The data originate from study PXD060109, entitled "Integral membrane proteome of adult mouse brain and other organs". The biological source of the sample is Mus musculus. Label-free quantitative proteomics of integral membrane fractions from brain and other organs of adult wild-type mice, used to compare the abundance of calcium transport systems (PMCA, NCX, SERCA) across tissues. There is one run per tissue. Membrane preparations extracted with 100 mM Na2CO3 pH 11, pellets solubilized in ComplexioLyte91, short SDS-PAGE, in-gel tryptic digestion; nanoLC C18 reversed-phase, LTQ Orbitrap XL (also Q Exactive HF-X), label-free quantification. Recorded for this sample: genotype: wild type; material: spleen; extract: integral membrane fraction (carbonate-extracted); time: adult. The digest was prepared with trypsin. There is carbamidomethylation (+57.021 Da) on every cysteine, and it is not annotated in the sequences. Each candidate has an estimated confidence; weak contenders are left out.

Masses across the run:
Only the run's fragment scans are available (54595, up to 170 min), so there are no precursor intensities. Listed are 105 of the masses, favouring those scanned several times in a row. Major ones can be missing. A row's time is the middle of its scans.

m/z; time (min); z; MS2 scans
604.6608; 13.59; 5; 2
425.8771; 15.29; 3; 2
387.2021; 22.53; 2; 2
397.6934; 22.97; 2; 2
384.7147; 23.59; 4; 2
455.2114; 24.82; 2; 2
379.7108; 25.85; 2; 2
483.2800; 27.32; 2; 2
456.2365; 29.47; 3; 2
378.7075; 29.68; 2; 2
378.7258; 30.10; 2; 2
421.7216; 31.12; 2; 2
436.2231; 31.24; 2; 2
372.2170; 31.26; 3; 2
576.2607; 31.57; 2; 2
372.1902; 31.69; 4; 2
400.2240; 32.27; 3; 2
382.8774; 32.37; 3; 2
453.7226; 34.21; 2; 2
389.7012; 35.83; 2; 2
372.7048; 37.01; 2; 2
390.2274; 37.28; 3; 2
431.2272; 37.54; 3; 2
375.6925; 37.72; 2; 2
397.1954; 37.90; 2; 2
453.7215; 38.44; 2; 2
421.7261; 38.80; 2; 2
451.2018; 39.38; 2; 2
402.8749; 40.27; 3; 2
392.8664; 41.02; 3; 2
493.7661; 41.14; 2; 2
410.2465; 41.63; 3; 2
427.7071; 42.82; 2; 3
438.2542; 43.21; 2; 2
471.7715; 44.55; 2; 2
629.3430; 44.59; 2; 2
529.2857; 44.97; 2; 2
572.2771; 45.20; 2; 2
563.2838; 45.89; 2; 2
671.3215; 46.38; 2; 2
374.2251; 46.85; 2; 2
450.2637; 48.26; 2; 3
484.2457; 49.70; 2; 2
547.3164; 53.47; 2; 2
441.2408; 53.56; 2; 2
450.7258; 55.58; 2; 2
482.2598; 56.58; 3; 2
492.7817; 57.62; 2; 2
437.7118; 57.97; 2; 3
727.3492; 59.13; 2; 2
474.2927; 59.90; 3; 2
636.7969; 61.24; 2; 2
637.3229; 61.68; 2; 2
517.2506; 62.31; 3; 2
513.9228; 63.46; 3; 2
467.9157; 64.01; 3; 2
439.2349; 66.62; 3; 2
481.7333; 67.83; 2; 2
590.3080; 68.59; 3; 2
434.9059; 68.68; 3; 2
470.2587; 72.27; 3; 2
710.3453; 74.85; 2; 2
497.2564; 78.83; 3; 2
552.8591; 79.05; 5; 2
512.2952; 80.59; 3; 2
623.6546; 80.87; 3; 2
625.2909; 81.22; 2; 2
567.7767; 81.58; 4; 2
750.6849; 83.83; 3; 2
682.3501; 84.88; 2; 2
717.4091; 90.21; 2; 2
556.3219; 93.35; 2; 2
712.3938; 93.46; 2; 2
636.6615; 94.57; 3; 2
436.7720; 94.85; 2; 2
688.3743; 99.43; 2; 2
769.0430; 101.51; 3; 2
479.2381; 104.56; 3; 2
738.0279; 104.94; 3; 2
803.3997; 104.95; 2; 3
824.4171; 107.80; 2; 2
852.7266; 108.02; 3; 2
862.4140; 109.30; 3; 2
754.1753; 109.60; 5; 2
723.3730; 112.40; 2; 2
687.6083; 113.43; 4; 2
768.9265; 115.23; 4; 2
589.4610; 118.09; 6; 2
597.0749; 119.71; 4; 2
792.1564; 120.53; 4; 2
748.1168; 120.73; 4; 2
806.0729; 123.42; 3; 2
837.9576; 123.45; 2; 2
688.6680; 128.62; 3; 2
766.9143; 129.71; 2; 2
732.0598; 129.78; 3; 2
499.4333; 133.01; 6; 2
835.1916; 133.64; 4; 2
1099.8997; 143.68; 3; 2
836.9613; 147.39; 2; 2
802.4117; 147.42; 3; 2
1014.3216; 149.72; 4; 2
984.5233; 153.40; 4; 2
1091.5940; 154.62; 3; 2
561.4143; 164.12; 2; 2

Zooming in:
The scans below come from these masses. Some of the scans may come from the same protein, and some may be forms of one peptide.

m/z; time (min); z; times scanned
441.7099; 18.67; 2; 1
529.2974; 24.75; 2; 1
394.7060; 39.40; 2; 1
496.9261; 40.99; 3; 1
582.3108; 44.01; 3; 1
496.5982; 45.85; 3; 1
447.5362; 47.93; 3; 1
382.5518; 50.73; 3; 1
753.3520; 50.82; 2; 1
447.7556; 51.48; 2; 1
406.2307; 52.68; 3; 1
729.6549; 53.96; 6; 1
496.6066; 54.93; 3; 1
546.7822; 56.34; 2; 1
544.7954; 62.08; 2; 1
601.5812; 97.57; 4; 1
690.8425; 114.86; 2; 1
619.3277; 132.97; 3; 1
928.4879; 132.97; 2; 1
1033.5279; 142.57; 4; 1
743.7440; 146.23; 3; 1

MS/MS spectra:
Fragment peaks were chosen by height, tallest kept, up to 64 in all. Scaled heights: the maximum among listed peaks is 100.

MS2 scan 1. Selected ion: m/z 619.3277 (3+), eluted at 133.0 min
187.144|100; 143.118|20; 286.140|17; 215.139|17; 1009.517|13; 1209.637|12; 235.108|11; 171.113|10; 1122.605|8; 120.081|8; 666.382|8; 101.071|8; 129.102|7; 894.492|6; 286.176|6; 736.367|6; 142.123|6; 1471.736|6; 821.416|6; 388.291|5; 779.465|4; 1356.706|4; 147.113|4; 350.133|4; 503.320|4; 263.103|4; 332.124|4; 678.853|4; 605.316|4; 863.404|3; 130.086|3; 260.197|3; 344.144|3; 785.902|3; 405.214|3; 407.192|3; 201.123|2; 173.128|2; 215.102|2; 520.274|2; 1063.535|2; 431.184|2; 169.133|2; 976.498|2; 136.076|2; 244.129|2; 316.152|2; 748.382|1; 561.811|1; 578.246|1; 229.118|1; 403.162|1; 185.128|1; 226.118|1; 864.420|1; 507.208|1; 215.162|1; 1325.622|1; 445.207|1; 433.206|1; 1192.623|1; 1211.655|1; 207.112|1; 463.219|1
Peptide: TIAVDFSLDDIYDKIK (secure)
What each peak is:
- y1, 147.113
- y2, 260.197
- y3, 388.291
- y4, 503.320
- y5, 666.382
- y6, 779.465
- y7, 894.492
- y8, 1009.517
- y9, 1122.605
- y9^2, 561.811
- y10, 1209.637
- y10^2, 605.316
- y11, 1356.706
- y11^2, 678.853
- y12, 1471.736
- y12^2, 736.367
- y13^2, 785.902
- y14^2, 821.416
- b2, 215.139
- b3, 286.176
- y1-H2O, 129.102
- y1-NH3, 130.086
- y10-NH3, 1192.623
- a2, 187.144
- int(AV-CO), 143.118
- int(AV), 171.113
- int(SL-CO), 173.128
- int(IA), 185.128
- int(SL), 201.123
- int(FS-CO), 207.112
- int(VD), 215.102
- int(LD), 229.118
- int(FS), 235.108
- int(DK), 244.129
- int(DF), 263.103
- int(AVD), 286.140
- int(SLD), 316.152
- int(DFS-H2O), 332.124
- int(LDD), 344.144
- int(DFS), 350.133
- int(YDK), 407.192
- int(AVDF), 433.206
- int(DFSL), 463.219
- int(DDIY), 507.208
- int(IYDK), 520.274
- immonium F, 120.081
- immonium Y, 136.076

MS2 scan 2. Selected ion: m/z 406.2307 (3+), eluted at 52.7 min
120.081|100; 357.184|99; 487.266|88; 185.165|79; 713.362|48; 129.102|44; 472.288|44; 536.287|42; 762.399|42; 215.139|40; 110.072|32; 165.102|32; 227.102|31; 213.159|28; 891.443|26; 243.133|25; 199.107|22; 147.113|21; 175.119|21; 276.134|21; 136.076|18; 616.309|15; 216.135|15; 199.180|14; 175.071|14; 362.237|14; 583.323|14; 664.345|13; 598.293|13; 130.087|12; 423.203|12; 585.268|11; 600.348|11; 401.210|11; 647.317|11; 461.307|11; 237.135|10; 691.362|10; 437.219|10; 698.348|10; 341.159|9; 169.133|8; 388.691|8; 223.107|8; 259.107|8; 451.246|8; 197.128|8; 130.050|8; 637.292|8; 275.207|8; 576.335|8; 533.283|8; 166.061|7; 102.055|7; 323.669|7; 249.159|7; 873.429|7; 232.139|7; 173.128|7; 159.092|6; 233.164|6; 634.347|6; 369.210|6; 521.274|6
Peptide: IVLEADDVSKK (secure)
What each peak is:
- y1, 147.113
- y2, 275.207
- y3, 362.237
- y4, 461.307
- y5, 576.335
- y6, 691.362
- y7, 762.399
- y8, 891.443
- b2, 213.159
- y1-H2O, 129.102
- y1-NH3, 130.087
- y8-H2O, 873.429
- y8-H2O^2, 437.219
- a2, 185.165
- immonium E, 102.055

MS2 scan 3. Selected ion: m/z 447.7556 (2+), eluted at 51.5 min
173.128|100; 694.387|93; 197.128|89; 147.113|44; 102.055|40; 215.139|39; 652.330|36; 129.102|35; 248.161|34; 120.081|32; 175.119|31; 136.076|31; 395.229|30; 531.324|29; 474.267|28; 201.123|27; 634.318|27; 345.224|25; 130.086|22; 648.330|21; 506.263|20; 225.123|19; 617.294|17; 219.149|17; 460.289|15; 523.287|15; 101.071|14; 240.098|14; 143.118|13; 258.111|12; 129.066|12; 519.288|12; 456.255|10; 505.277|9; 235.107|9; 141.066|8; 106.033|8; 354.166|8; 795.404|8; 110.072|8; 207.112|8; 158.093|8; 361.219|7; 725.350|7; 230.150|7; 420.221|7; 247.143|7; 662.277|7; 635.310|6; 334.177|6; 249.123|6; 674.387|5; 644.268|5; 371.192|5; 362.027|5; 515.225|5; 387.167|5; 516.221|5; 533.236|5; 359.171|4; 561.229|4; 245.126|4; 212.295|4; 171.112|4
Peptide: TVYAVVSR (secure)
What each peak is:
- y1, 175.119
- y3, 361.219
- y4, 460.289
- y5, 531.324
- y6, 694.387
- b2, 201.123
- y1-NH3, 158.093
- y2-NH3, 245.126
- a2, 173.128
- int(VYA), 334.177
- immonium Y, 136.076

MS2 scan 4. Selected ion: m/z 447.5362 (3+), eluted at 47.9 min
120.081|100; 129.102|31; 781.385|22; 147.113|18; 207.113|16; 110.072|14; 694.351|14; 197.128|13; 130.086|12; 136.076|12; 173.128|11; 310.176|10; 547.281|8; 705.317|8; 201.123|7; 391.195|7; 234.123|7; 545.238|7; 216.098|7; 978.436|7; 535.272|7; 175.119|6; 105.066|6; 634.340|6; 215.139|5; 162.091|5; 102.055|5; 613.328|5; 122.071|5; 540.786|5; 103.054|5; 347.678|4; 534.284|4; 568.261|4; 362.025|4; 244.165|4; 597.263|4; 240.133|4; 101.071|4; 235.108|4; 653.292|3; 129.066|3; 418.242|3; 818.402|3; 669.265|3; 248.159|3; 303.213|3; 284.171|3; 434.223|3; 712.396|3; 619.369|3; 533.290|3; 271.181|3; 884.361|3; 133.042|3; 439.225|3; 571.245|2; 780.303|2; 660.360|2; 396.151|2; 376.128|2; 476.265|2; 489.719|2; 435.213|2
Peptide: FSQCLHEEYK (secure)
What each peak is:
- y1, 147.113
- y2, 310.176
- y3, 439.225
- y4, 568.261
- y5, 705.317
- y6, 818.402
- y7, 978.436
- y7^2, 489.719
- y9^2, 597.263
- b2, 235.108
- y1-H2O, 129.102
- y1-NH3, 130.086
- y8-NH3^2, 545.238
- b7-H2O, 884.361
- a2, 207.113
- int(SQ), 216.098
- int(SQC), 376.128
- int(HEE), 396.151
- immonium Q, 101.071
- immonium E, 102.055
- immonium H, 110.072
- immonium F, 120.081
- immonium C(cam), 133.042
- immonium Y, 136.076

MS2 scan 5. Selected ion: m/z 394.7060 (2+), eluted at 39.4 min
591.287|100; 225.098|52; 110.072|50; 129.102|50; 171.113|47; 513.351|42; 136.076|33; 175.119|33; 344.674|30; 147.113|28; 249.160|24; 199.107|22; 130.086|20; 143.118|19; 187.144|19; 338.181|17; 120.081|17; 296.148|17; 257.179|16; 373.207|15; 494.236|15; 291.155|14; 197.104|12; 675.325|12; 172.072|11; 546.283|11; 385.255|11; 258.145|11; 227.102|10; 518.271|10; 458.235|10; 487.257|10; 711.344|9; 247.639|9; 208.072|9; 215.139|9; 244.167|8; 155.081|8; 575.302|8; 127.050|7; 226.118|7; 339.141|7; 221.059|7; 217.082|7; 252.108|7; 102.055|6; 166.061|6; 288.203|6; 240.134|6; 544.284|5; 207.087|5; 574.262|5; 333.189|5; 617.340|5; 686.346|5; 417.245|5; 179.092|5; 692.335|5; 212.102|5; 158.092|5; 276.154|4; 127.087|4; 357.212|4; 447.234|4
Peptide: GNVANWK (probable)
What each peak is:
- y1, 147.113
- y2, 333.189
- y3, 447.234
- y4, 518.271
- y5, 617.340
- b2, 172.072
- y1-H2O, 129.102
- y1-NH3, 130.086

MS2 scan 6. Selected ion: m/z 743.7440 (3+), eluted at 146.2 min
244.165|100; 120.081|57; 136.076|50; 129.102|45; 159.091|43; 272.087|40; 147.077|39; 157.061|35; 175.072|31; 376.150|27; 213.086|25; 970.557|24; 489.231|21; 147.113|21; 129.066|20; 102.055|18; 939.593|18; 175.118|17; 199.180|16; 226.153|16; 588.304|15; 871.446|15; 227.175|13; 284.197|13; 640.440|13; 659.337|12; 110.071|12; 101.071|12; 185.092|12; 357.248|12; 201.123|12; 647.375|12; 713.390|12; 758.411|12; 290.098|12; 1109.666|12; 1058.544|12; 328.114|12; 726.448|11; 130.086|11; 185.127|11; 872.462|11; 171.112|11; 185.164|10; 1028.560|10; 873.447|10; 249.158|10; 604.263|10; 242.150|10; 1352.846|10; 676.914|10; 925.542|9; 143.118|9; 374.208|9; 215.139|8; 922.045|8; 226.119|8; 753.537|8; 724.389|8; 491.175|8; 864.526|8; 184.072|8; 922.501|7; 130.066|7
Peptide: SSDPDYLVAVDKWLAVLLPK (secure)
What each peak is:
- y1, 147.113
- y2, 244.165
- y3, 357.248
- y6, 640.440
- y7, 753.537
- y8, 939.593
- y12, 1352.846
- y12^2, 676.914
- y13^2, 726.448
- y15^2, 864.526
- y16^2, 922.045
- y17^2, 970.557
- y17^3, 647.375
- b2, 175.072
- b3, 290.098
- y1-H2O, 129.102
- y1-NH3, 130.086
- y2-H2O, 226.153
- b2-H2O, 157.061
- b3-H2O, 272.087
- b16-H2O^2, 871.446
- a2, 147.077
- int(VA-CO), 143.118
- int(VA), 171.112
- int(DP-CO), 185.092
- int(LA), 185.127
- int(LL-CO), 199.180
- int(DP), 213.086
- int(LL), 227.175
- int(LVA), 284.197
- int(DPD), 328.114
- int(PDY), 376.150
- int(PDYL), 489.231
- int(DPDY), 491.175
- int(PDYLV), 588.304
- int(PDYLVA), 659.337
- immonium Y, 136.076
- immonium W, 159.091

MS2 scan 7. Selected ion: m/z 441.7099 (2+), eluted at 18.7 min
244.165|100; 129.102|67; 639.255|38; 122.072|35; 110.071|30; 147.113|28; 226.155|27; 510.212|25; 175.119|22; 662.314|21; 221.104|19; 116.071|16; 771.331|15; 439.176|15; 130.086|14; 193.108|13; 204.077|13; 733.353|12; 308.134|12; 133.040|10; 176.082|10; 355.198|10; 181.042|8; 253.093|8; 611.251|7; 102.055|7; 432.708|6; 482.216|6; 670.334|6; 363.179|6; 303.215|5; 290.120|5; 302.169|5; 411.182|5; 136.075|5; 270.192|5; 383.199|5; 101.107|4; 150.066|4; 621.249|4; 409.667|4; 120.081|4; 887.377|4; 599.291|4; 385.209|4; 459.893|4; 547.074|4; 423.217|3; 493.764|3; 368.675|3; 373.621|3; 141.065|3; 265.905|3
Peptide: none found

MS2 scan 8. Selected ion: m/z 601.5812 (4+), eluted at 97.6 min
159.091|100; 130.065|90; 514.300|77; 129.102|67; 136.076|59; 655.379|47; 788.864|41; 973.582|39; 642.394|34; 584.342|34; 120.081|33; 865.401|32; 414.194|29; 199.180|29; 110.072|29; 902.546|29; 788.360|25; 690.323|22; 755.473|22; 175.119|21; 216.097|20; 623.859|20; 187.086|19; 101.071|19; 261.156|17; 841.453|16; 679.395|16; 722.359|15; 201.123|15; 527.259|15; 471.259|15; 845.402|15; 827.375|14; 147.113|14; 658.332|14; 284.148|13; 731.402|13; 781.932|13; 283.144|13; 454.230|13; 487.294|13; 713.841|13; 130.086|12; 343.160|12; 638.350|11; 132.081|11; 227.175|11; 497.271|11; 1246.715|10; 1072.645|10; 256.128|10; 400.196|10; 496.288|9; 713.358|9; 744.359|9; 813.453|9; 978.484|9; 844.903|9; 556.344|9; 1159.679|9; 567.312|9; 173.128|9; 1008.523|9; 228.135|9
Peptide: KIDNIAWTSQSSVAFIKPGVNK (secure)
What each peak is:
- y1, 147.113
- y2, 261.156
- y5, 514.300
- y6, 642.394
- y7, 755.473
- y8, 902.546
- y9, 973.582
- y9^2, 487.294
- y10, 1072.645
- y11, 1159.679
- y12, 1246.715
- y12^2, 623.859
- y14^2, 731.402
- y15^2, 781.932
- b4, 471.259
- b5, 584.342
- b6, 655.379
- b7, 841.453
- y1-H2O, 129.102
- y1-NH3, 130.086
- y5-NH3, 497.271
- b4-NH3, 454.230
- b5-NH3, 567.312
- b6-NH3, 638.350
- a5, 556.344
- int(SQ), 216.097
- int(NI), 228.135
- int(IDN), 343.160
- immonium Q, 101.071
- immonium F, 120.081
- immonium W, 159.091

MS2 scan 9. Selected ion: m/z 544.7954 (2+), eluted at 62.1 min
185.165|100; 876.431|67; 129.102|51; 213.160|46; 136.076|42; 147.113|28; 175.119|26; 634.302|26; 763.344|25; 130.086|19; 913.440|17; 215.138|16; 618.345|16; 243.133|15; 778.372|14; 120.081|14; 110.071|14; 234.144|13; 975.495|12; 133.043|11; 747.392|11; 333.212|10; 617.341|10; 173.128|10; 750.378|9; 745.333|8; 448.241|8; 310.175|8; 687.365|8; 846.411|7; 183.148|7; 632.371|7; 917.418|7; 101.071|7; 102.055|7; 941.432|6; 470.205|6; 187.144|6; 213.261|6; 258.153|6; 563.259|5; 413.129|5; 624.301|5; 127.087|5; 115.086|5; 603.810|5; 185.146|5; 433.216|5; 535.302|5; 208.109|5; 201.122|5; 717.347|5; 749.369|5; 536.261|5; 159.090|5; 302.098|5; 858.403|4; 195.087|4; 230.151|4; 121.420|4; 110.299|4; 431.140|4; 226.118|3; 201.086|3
Against scan 2, the neutral mass is about 128.09 Da lighter. Shared peaks include that scan's b2 and y1. Moved by the same mass: scan 2's y3 to 234.144 (y2 here), y4 to 333.212 (y3 here), y5 to 448.241 (y4 here), y6 to 563.259 (y5 here), y7 to 634.302 (y6 here).
Peptide: IVLEADDVSK (secure)
What each peak is:
- y1, 147.113
- y2, 234.144
- y3, 333.212
- y4, 448.241
- y5, 563.259
- y6, 634.302
- y7, 763.344
- y8, 876.431
- y9, 975.495
- b2, 213.160
- y1-H2O, 129.102
- y1-NH3, 130.086
- y7-H2O, 745.333
- a2, 185.165
- int(EA), 201.086
- int(LE-CO), 215.138
- int(LE), 243.133
- int(ADD), 302.098
- int(EADD), 431.140
- immonium E, 102.055

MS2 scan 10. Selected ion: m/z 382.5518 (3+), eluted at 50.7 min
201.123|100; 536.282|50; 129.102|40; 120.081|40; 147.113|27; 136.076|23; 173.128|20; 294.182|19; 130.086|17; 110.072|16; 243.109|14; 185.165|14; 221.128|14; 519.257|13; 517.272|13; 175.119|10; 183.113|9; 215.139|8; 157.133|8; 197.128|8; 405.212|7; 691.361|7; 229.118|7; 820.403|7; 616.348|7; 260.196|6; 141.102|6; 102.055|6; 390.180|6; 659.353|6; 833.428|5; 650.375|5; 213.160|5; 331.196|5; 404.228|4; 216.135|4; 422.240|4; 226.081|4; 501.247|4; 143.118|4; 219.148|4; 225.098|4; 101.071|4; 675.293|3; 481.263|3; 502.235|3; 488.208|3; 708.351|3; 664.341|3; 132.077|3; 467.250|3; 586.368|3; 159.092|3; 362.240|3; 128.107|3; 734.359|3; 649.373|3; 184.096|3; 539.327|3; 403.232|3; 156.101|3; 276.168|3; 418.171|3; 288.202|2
Peptide: IVLEDDVSKK (probable)
What each peak is:
- y1, 147.113
- y3, 362.240
- y6, 691.361
- y7, 820.403
- y8^2, 467.250
- b2, 213.160
- y1-H2O, 129.102
- y1-NH3, 130.086
- a2, 185.165
- immonium E, 102.055

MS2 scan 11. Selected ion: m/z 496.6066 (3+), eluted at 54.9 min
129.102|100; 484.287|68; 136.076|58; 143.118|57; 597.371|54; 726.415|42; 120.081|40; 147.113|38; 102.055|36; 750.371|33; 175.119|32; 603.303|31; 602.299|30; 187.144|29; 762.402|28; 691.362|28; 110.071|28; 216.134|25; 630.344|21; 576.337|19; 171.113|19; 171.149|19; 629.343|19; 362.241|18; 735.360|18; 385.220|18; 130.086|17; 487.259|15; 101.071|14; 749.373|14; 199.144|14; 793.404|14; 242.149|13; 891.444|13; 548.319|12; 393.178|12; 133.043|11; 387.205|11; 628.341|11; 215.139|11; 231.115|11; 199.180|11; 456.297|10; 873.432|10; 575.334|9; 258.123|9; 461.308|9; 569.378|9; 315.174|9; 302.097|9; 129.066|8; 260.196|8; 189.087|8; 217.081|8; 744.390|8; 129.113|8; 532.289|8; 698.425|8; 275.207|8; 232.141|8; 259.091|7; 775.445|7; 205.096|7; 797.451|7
Against scan 2, this peptide measures about 271.13 Da heavier. Shared peaks include that scan's y1, y2, y3, y4, y5, y6, y7 and y8. Moved by the same mass: scan 2's b2 to 484.287 (b4 here).
Peptide: DRIVLEADDVSKK (secure)
What each peak is:
- y1, 147.113
- y2, 275.207
- y3, 362.241
- y4, 461.308
- y5, 576.337
- y6, 691.362
- y7, 762.402
- y8, 891.444
- b3, 385.220
- b4, 484.287
- b5, 597.371
- b6, 726.415
- b7, 797.451
- y1-H2O, 129.102
- y1-NH3, 130.086
- y7-H2O, 744.390
- y8-H2O, 873.432
- a5, 569.378
- int(ADD), 302.097
- immonium E, 102.055
- immonium R, 129.113

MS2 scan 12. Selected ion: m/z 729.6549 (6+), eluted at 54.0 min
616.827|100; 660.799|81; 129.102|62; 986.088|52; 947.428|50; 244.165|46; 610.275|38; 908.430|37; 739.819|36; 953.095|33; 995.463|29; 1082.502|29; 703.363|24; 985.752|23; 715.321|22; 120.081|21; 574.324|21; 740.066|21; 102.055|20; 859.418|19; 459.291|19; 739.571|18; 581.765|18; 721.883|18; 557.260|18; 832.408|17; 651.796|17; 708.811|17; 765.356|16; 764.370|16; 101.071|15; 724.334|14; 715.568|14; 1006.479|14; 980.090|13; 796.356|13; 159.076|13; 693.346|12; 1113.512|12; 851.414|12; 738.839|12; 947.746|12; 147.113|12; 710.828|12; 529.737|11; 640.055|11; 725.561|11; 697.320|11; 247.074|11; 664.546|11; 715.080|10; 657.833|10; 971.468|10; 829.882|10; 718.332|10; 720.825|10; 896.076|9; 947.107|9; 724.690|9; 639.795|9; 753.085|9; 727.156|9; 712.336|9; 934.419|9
Peptide: none found

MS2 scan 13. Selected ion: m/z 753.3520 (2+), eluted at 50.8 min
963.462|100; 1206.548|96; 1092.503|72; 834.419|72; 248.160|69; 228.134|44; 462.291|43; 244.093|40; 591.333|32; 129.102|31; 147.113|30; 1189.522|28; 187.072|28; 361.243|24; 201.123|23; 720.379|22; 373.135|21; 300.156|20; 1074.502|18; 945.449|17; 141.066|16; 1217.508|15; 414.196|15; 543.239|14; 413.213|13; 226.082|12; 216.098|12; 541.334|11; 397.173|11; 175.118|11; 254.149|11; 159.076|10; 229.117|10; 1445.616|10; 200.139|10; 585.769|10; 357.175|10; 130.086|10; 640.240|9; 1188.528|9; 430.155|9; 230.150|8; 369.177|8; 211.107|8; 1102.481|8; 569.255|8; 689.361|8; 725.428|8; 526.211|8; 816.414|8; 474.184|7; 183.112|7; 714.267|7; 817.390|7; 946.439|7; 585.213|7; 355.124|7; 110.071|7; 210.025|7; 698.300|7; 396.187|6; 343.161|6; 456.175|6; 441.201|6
Peptide: ADINEENEETITK (secure)
What each peak is:
- y1, 147.113
- y2, 248.160
- y3, 361.243
- y4, 462.291
- y5, 591.333
- y6, 720.379
- y7, 834.419
- y8, 963.462
- y9, 1092.503
- y10, 1206.548
- b2, 187.072
- b3, 300.156
- b4, 414.196
- b5, 543.239
- y1-H2O, 129.102
- y1-NH3, 130.086
- y2-H2O, 230.150
- y7-H2O, 816.414
- y7-NH3, 817.390
- y8-H2O, 945.449
- y8-NH3, 946.439
- y9-H2O, 1074.502
- y10-H2O, 1188.528
- y10-NH3, 1189.522
- b4-H2O, 396.187
- b4-NH3, 397.173
- b5-NH3, 526.211
- a2, 159.076
- int(IN-CO), 200.139
- int(DI-CO), 201.123
- int(NE-CO), 216.098
- int(NE-H2O), 226.082
- int(IN), 228.134
- int(DI), 229.117
- int(NE), 244.093
- int(DIN), 343.161
- int(NEE-H2O), 355.124
- int(INE), 357.175
- int(NEE), 373.135
- int(NEET), 474.184

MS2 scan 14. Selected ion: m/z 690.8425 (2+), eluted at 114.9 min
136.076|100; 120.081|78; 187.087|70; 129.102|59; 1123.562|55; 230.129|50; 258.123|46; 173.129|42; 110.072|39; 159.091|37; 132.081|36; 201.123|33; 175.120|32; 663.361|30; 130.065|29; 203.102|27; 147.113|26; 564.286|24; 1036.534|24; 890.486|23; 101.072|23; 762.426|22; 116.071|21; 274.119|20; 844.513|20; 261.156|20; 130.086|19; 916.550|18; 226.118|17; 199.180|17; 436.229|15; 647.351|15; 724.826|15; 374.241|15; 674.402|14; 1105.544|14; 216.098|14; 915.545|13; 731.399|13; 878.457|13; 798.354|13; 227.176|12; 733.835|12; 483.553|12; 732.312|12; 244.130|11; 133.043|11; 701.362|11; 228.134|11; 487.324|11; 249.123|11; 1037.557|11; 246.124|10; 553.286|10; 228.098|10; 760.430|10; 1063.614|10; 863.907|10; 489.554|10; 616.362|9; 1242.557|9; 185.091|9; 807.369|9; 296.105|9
Peptide: AWSGTFDELLNK (secure)
What each peak is:
- y1, 147.113
- y2, 261.156
- y3, 374.241
- y4, 487.324
- y5, 616.362
- y6, 731.399
- y7, 878.457
- y9, 1036.534
- y10, 1123.562
- b2, 258.123
- y1-H2O, 129.102
- y1-NH3, 130.086
- y2-NH3, 244.130
- y10-H2O, 1105.544
- y10-H2O^2, 553.286
- a2, 230.129
- immonium F, 120.081
- immonium W, 159.091

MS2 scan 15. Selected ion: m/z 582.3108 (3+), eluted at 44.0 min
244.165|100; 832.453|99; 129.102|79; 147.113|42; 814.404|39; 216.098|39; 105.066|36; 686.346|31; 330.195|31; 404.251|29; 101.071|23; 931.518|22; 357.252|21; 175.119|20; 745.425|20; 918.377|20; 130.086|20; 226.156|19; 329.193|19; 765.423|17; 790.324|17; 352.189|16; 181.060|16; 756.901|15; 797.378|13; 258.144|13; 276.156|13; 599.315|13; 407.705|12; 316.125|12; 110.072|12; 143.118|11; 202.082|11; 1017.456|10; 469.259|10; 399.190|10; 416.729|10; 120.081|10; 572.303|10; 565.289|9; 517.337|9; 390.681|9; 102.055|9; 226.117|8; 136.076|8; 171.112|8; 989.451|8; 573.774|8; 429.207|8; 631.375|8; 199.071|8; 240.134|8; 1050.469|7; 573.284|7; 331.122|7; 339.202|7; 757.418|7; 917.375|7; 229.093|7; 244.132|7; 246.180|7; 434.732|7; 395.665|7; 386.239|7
Peptide: SQDKLNQVSNNIKEK (secure)
What each peak is:
- y1, 147.113
- y2, 276.156
- y3, 404.251
- y4, 517.337
- y5, 631.375
- y6, 745.425
- y7, 832.453
- y7^2, 416.729
- y8, 931.518
- y13^2, 765.423
- b2, 216.098
- b3, 331.122
- b5, 572.303
- b6, 686.346
- b7, 814.404
- b7^2, 407.705
- y1-H2O, 129.102
- y1-NH3, 130.086
- y2-H2O, 258.144
- y3-H2O, 386.239
- y13-NH3^2, 756.901
- b2-NH3, 199.071
- b7-NH3, 797.378
- b7-NH3^2, 399.190
- int(SN), 202.082
- int(NN), 229.093
- int(SNN), 316.125
- int(NQVS), 429.207
- immonium Q, 101.071
- immonium E, 102.055

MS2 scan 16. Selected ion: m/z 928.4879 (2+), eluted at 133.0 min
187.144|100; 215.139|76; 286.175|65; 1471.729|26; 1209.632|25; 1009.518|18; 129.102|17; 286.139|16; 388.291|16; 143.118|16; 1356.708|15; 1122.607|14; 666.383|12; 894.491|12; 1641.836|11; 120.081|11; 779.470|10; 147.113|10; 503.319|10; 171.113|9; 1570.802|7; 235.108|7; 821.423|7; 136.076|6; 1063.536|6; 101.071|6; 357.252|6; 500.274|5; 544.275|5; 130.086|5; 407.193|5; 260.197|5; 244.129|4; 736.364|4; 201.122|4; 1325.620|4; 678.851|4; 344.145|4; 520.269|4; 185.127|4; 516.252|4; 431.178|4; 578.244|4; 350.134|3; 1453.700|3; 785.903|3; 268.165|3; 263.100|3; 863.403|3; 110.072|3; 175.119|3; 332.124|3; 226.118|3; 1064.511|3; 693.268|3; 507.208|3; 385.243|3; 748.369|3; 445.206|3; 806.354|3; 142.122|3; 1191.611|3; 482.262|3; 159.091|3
Same neutral mass as scan 1, at another charge and at about the same time. The peaks in common include that scan's y9, y10, y11, y11^2, y12, y12^2, y13^2 and y14^2.
Peptide: TIAVDFSLDDIYDKIK (secure)
What each peak is:
- y1, 147.113
- y2, 260.197
- y3, 388.291
- y4, 503.319
- y5, 666.383
- y6, 779.470
- y7, 894.491
- y8, 1009.518
- y9, 1122.607
- y10, 1209.632
- y11, 1356.708
- y11^2, 678.851
- y12, 1471.729
- y12^2, 736.364
- y13, 1570.802
- y13^2, 785.903
- y14, 1641.836
- y14^2, 821.423
- b2, 215.139
- b3, 286.175
- b4, 385.243
- b5, 500.274
- y1-H2O, 129.102
- y1-NH3, 130.086
- y10-H2O, 1191.611
- y12-H2O, 1453.700
- b3-H2O, 268.165
- b5-H2O, 482.262
- a2, 187.144
- a4, 357.252
- int(AV-CO), 143.118
- int(AV), 171.113
- int(IA), 185.127
- int(SL), 201.122
- int(FS), 235.108
- int(DK), 244.129
- int(DF), 263.100
- int(AVD), 286.139
- int(DFS-H2O), 332.124
- int(LDD), 344.145
- int(DFS), 350.134
- int(YDK), 407.193
- int(SLDD), 431.178
- int(DDIY), 507.208
- immonium F, 120.081
- immonium Y, 136.076

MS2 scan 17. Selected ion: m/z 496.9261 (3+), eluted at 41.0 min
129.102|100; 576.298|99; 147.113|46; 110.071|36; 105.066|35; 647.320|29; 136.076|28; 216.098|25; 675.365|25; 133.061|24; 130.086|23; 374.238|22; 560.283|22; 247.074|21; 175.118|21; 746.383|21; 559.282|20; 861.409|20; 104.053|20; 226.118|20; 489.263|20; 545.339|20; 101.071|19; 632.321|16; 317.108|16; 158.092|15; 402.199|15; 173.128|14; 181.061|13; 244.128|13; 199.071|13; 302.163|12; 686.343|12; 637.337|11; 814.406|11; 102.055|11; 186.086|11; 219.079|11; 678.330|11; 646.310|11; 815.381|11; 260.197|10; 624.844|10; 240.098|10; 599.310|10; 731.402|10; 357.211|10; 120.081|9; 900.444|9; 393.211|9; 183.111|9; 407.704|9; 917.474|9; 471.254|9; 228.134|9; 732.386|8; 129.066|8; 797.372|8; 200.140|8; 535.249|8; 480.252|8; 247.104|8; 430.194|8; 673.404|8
Compared with scan 15, the neutral mass is about 256.15 Da lighter. The peaks in common include that scan's b2, b6, b7, b7^2 and y1. Moved by the same mass, divided by the ion's charge: that scan's y6 to 489.263 (y4 here), y7 to 576.298 (y5 here), y8 to 675.365 (y6 here), y13^2 to 637.337 (y11^2 here).
Peptide: SQDKLNQVSN[Deamidated]NIK (secure)
What each peak is:
- y1, 147.113
- y2, 260.197
- y3, 374.238
- y4, 489.263
- y5, 576.298
- y6, 675.365
- y8, 917.474
- y11^2, 637.337
- b2, 216.098
- b6, 686.343
- b7, 814.406
- b7^2, 407.704
- y1-H2O, 129.102
- y1-NH3, 130.086
- y3-NH3, 357.211
- y4-H2O, 471.254
- y7-H2O^2, 393.211
- y8-NH3, 900.444
- b2-NH3, 199.071
- b7-NH3, 797.372
- int(SN[Deamidated]N), 317.108
- int(QVSN[Deamidated]), 430.194
- immonium Q, 101.071

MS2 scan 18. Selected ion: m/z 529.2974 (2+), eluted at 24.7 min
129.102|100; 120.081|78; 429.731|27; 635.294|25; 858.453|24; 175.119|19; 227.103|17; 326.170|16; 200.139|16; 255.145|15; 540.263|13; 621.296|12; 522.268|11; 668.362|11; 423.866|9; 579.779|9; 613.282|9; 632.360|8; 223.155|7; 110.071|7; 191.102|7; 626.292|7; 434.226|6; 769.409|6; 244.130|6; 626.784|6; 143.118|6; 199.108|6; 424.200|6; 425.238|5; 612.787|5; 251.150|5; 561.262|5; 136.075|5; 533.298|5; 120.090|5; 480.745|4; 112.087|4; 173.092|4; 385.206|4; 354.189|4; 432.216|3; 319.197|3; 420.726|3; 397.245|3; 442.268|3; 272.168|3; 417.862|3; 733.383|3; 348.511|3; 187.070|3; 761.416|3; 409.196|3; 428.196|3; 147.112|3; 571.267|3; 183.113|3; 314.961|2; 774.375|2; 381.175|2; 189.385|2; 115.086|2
Peptide: AKPEVVDKTA (secure)
What each peak is:
- y2, 191.102
- y3, 319.197
- y4, 434.226
- y6, 632.360
- y8, 858.453
- y8^2, 429.731
- b2, 200.139
- y2-H2O, 173.092
- y8-H2O^2, 420.726
- b2-NH3, 183.113

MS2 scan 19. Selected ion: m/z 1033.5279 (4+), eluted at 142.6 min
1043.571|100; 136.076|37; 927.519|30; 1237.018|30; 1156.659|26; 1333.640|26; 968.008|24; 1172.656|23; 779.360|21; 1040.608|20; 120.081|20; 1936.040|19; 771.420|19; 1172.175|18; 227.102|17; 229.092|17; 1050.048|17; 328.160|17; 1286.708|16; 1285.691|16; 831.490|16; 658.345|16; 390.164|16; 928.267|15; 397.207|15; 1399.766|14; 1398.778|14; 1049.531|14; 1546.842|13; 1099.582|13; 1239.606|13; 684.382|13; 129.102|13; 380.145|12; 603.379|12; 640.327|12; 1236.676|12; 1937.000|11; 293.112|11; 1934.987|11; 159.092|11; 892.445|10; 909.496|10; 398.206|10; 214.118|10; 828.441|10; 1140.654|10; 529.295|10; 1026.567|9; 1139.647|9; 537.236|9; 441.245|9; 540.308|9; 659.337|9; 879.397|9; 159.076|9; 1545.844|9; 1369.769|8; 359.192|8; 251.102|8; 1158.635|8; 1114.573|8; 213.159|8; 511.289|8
Peptide: TGLSGLEIGVLVNNVGMSYEYPEYFLEIPDLDNTIKK (secure)
What each peak is:
- y5, 603.379
- y7, 831.490
- y9, 1043.571
- y10, 1156.659
- y11, 1285.691
- y12, 1398.778
- y13, 1545.844
- y16, 1934.987
- y16^2, 968.008
- y17^2, 1049.531
- b2, 159.076
- b4, 359.192
- b6, 529.295
- b7, 658.345
- b8, 771.420
- b9, 828.441
- b10, 927.519
- b11, 1040.608
- b12, 1139.647
- y1-H2O, 129.102
- b5-H2O, 398.206
- b6-H2O, 511.289
- b7-H2O, 640.327
- b10-H2O, 909.496
- b13-NH3, 1236.676
- int(VL), 213.159
- int(VN), 214.118
- int(PE), 227.102
- int(NN), 229.092
- int(SY), 251.102
- int(YE), 293.112
- int(VNN), 328.160
- int(SYE), 380.145
- int(EYP), 390.164
- int(LVNN), 441.245
- int(PEYF), 537.236
- int(PEYFLE), 779.360
- immonium F, 120.081
- immonium Y, 136.076
- b12 13C, 1140.654
- y13 13C, 1546.842

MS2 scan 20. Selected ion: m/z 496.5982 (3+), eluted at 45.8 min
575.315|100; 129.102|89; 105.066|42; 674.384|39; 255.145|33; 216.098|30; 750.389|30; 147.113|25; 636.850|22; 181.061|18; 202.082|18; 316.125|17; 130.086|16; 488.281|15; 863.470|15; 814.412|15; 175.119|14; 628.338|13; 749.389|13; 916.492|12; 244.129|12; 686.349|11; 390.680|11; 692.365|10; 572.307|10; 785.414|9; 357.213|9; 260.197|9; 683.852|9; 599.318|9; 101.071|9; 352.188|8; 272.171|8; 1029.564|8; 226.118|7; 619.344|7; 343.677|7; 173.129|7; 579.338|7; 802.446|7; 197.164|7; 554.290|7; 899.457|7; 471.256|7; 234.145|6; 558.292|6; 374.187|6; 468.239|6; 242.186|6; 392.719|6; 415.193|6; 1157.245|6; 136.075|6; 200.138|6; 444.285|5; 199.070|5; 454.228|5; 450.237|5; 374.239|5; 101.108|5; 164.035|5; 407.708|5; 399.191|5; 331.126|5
Relative to scan 17, the neutral mass is about 0.98 Da lighter. Shared peaks include that scan's b2, b6, b7, b7^2, y1, y2 and y3. Moved by the same mass, divided by the ion's charge: that scan's y4 to 488.281, y5 to 575.315, y6 to 674.384, y8 to 916.492, y11^2 to 636.850.
Peptide: SQDKLNQVSNNIK (secure)
What each peak is:
- y1, 147.113
- y2, 260.197
- y3, 374.239
- y4, 488.281
- y5, 575.315
- y6, 674.384
- y7, 802.446
- y8, 916.492
- y9, 1029.564
- y10^2, 579.338
- y11^2, 636.850
- b2, 216.098
- b3, 331.126
- b5, 572.307
- b6, 686.349
- b6^2, 343.677
- b7, 814.412
- b7^2, 407.708
- y1-H2O, 129.102
- y1-NH3, 130.086
- y2-H2O, 242.186
- y3-NH3, 357.213
- y4-NH3, 471.256
- y5-NH3, 558.292
- y7-NH3, 785.414
- y7-H2O^2, 392.719
- y8-NH3, 899.457
- y8-NH3^2, 450.237
- y11-NH3^2, 628.338
- y12-NH3^2, 692.365
- b2-NH3, 199.070
- b5-H2O, 554.290
- b7-NH3^2, 399.191
- int(SN), 202.082
- int(DK), 244.129
- int(SNN), 316.125
- int(VSNN), 415.193
- immonium Q, 101.071
- immonium K, 101.108

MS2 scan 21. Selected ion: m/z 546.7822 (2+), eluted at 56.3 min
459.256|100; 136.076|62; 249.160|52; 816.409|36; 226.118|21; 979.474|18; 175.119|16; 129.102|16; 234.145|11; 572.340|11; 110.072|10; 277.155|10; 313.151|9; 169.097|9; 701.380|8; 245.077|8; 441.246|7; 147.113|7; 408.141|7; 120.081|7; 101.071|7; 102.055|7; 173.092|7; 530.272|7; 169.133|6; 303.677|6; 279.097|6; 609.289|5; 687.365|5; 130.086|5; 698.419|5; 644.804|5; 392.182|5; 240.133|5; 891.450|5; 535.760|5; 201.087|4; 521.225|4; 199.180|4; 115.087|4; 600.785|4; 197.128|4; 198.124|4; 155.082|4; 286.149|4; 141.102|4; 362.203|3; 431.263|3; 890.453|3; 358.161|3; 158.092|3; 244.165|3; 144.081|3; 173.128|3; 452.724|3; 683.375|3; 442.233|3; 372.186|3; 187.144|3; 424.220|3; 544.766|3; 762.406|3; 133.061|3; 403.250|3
Peptide: IYDEIPQSK (secure)
What each peak is:
- y1, 147.113
- y2, 234.145
- y3, 362.203
- y4, 459.256
- y5, 572.340
- y6, 701.380
- y7, 816.409
- y8, 979.474
- b2, 277.155
- b3, 392.182
- b4, 521.225
- y1-H2O, 129.102
- y1-NH3, 130.086
- y4-H2O, 441.246
- y4-NH3, 442.233
- y6-H2O, 683.375
- a2, 249.160
- int(PQ-CO), 198.124
- int(PQ), 226.118
- int(DE), 245.077
- int(YD), 279.097
- int(PQS), 313.151
- int(DEI), 358.161
- int(YDE), 408.141
- immonium Q, 101.071
- immonium E, 102.055
- immonium Y, 136.076

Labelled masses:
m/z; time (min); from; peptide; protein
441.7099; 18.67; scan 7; unlabelled; -
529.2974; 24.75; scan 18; AKPEVVDKTA; Kdsr
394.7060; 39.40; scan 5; GNVANWK; Slc7a2 (or a close relative)
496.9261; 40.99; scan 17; SQDKLNQVSN[Deamidated]NIK; Hsd17b12
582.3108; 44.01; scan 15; SQDKLNQVSNNIKEK; Hsd17b12
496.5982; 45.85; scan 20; SQDKLNQVSNNIK; Hsd17b12
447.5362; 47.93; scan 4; FSQCLHEEYK; Hsd17b12
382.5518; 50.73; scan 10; IVLEDDVSKK; a variant or close relative of Cd84
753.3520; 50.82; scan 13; ADINEENEETITK; Cd84
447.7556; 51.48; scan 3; TVYAVVSR; Cd84
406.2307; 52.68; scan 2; IVLEADDVSKK; Cd84
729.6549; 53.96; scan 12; unlabelled; -
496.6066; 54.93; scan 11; DRIVLEADDVSKK; Cd84
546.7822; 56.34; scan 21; IYDEIPQSK; Cd84
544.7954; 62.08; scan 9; IVLEADDVSK; Cd84
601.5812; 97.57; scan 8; KIDNIAWTSQSSVAFIKPGVNK; Cd84
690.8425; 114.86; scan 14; AWSGTFDELLNK; Slc7a2 (or a close relative)
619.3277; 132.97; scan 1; TIAVDFSLDDIYDKIK; Hsd17b12
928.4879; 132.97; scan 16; TIAVDFSLDDIYDKIK; Hsd17b12
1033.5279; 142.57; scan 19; TGLSGLEIGVLVNNVGMSYEYPEYFLEIPDLDNTIKK; Hsd17b12
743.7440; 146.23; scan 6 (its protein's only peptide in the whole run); SSDPDYLVAVDKWLAVLLPK; Glb1 (rests on one peptide)

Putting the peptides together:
- Scans 1, 4, 15, 16, 17, 19 and 20: 5 peptides of Very-long-chain 3-oxoacyl-CoA reductase (Hsd17b12, O70503). These scans cover residues 83-97, 104-156 and 212-221 of its 312 residues.
- Scans 2, 3, 8, 9, 10, 11, 13 and 21: 8 peptides of SLAM family member 5 (Cd84, Q18PI6) or of its close relatives.
- Scans 5 and 14: 2 peptides of Isoform 2 of Cationic amino acid transporter 2 (Slc7a2, P18581-2). These scans cover residues 133-144 and 213-219 of its 658 residues. Each could also come from a close relative.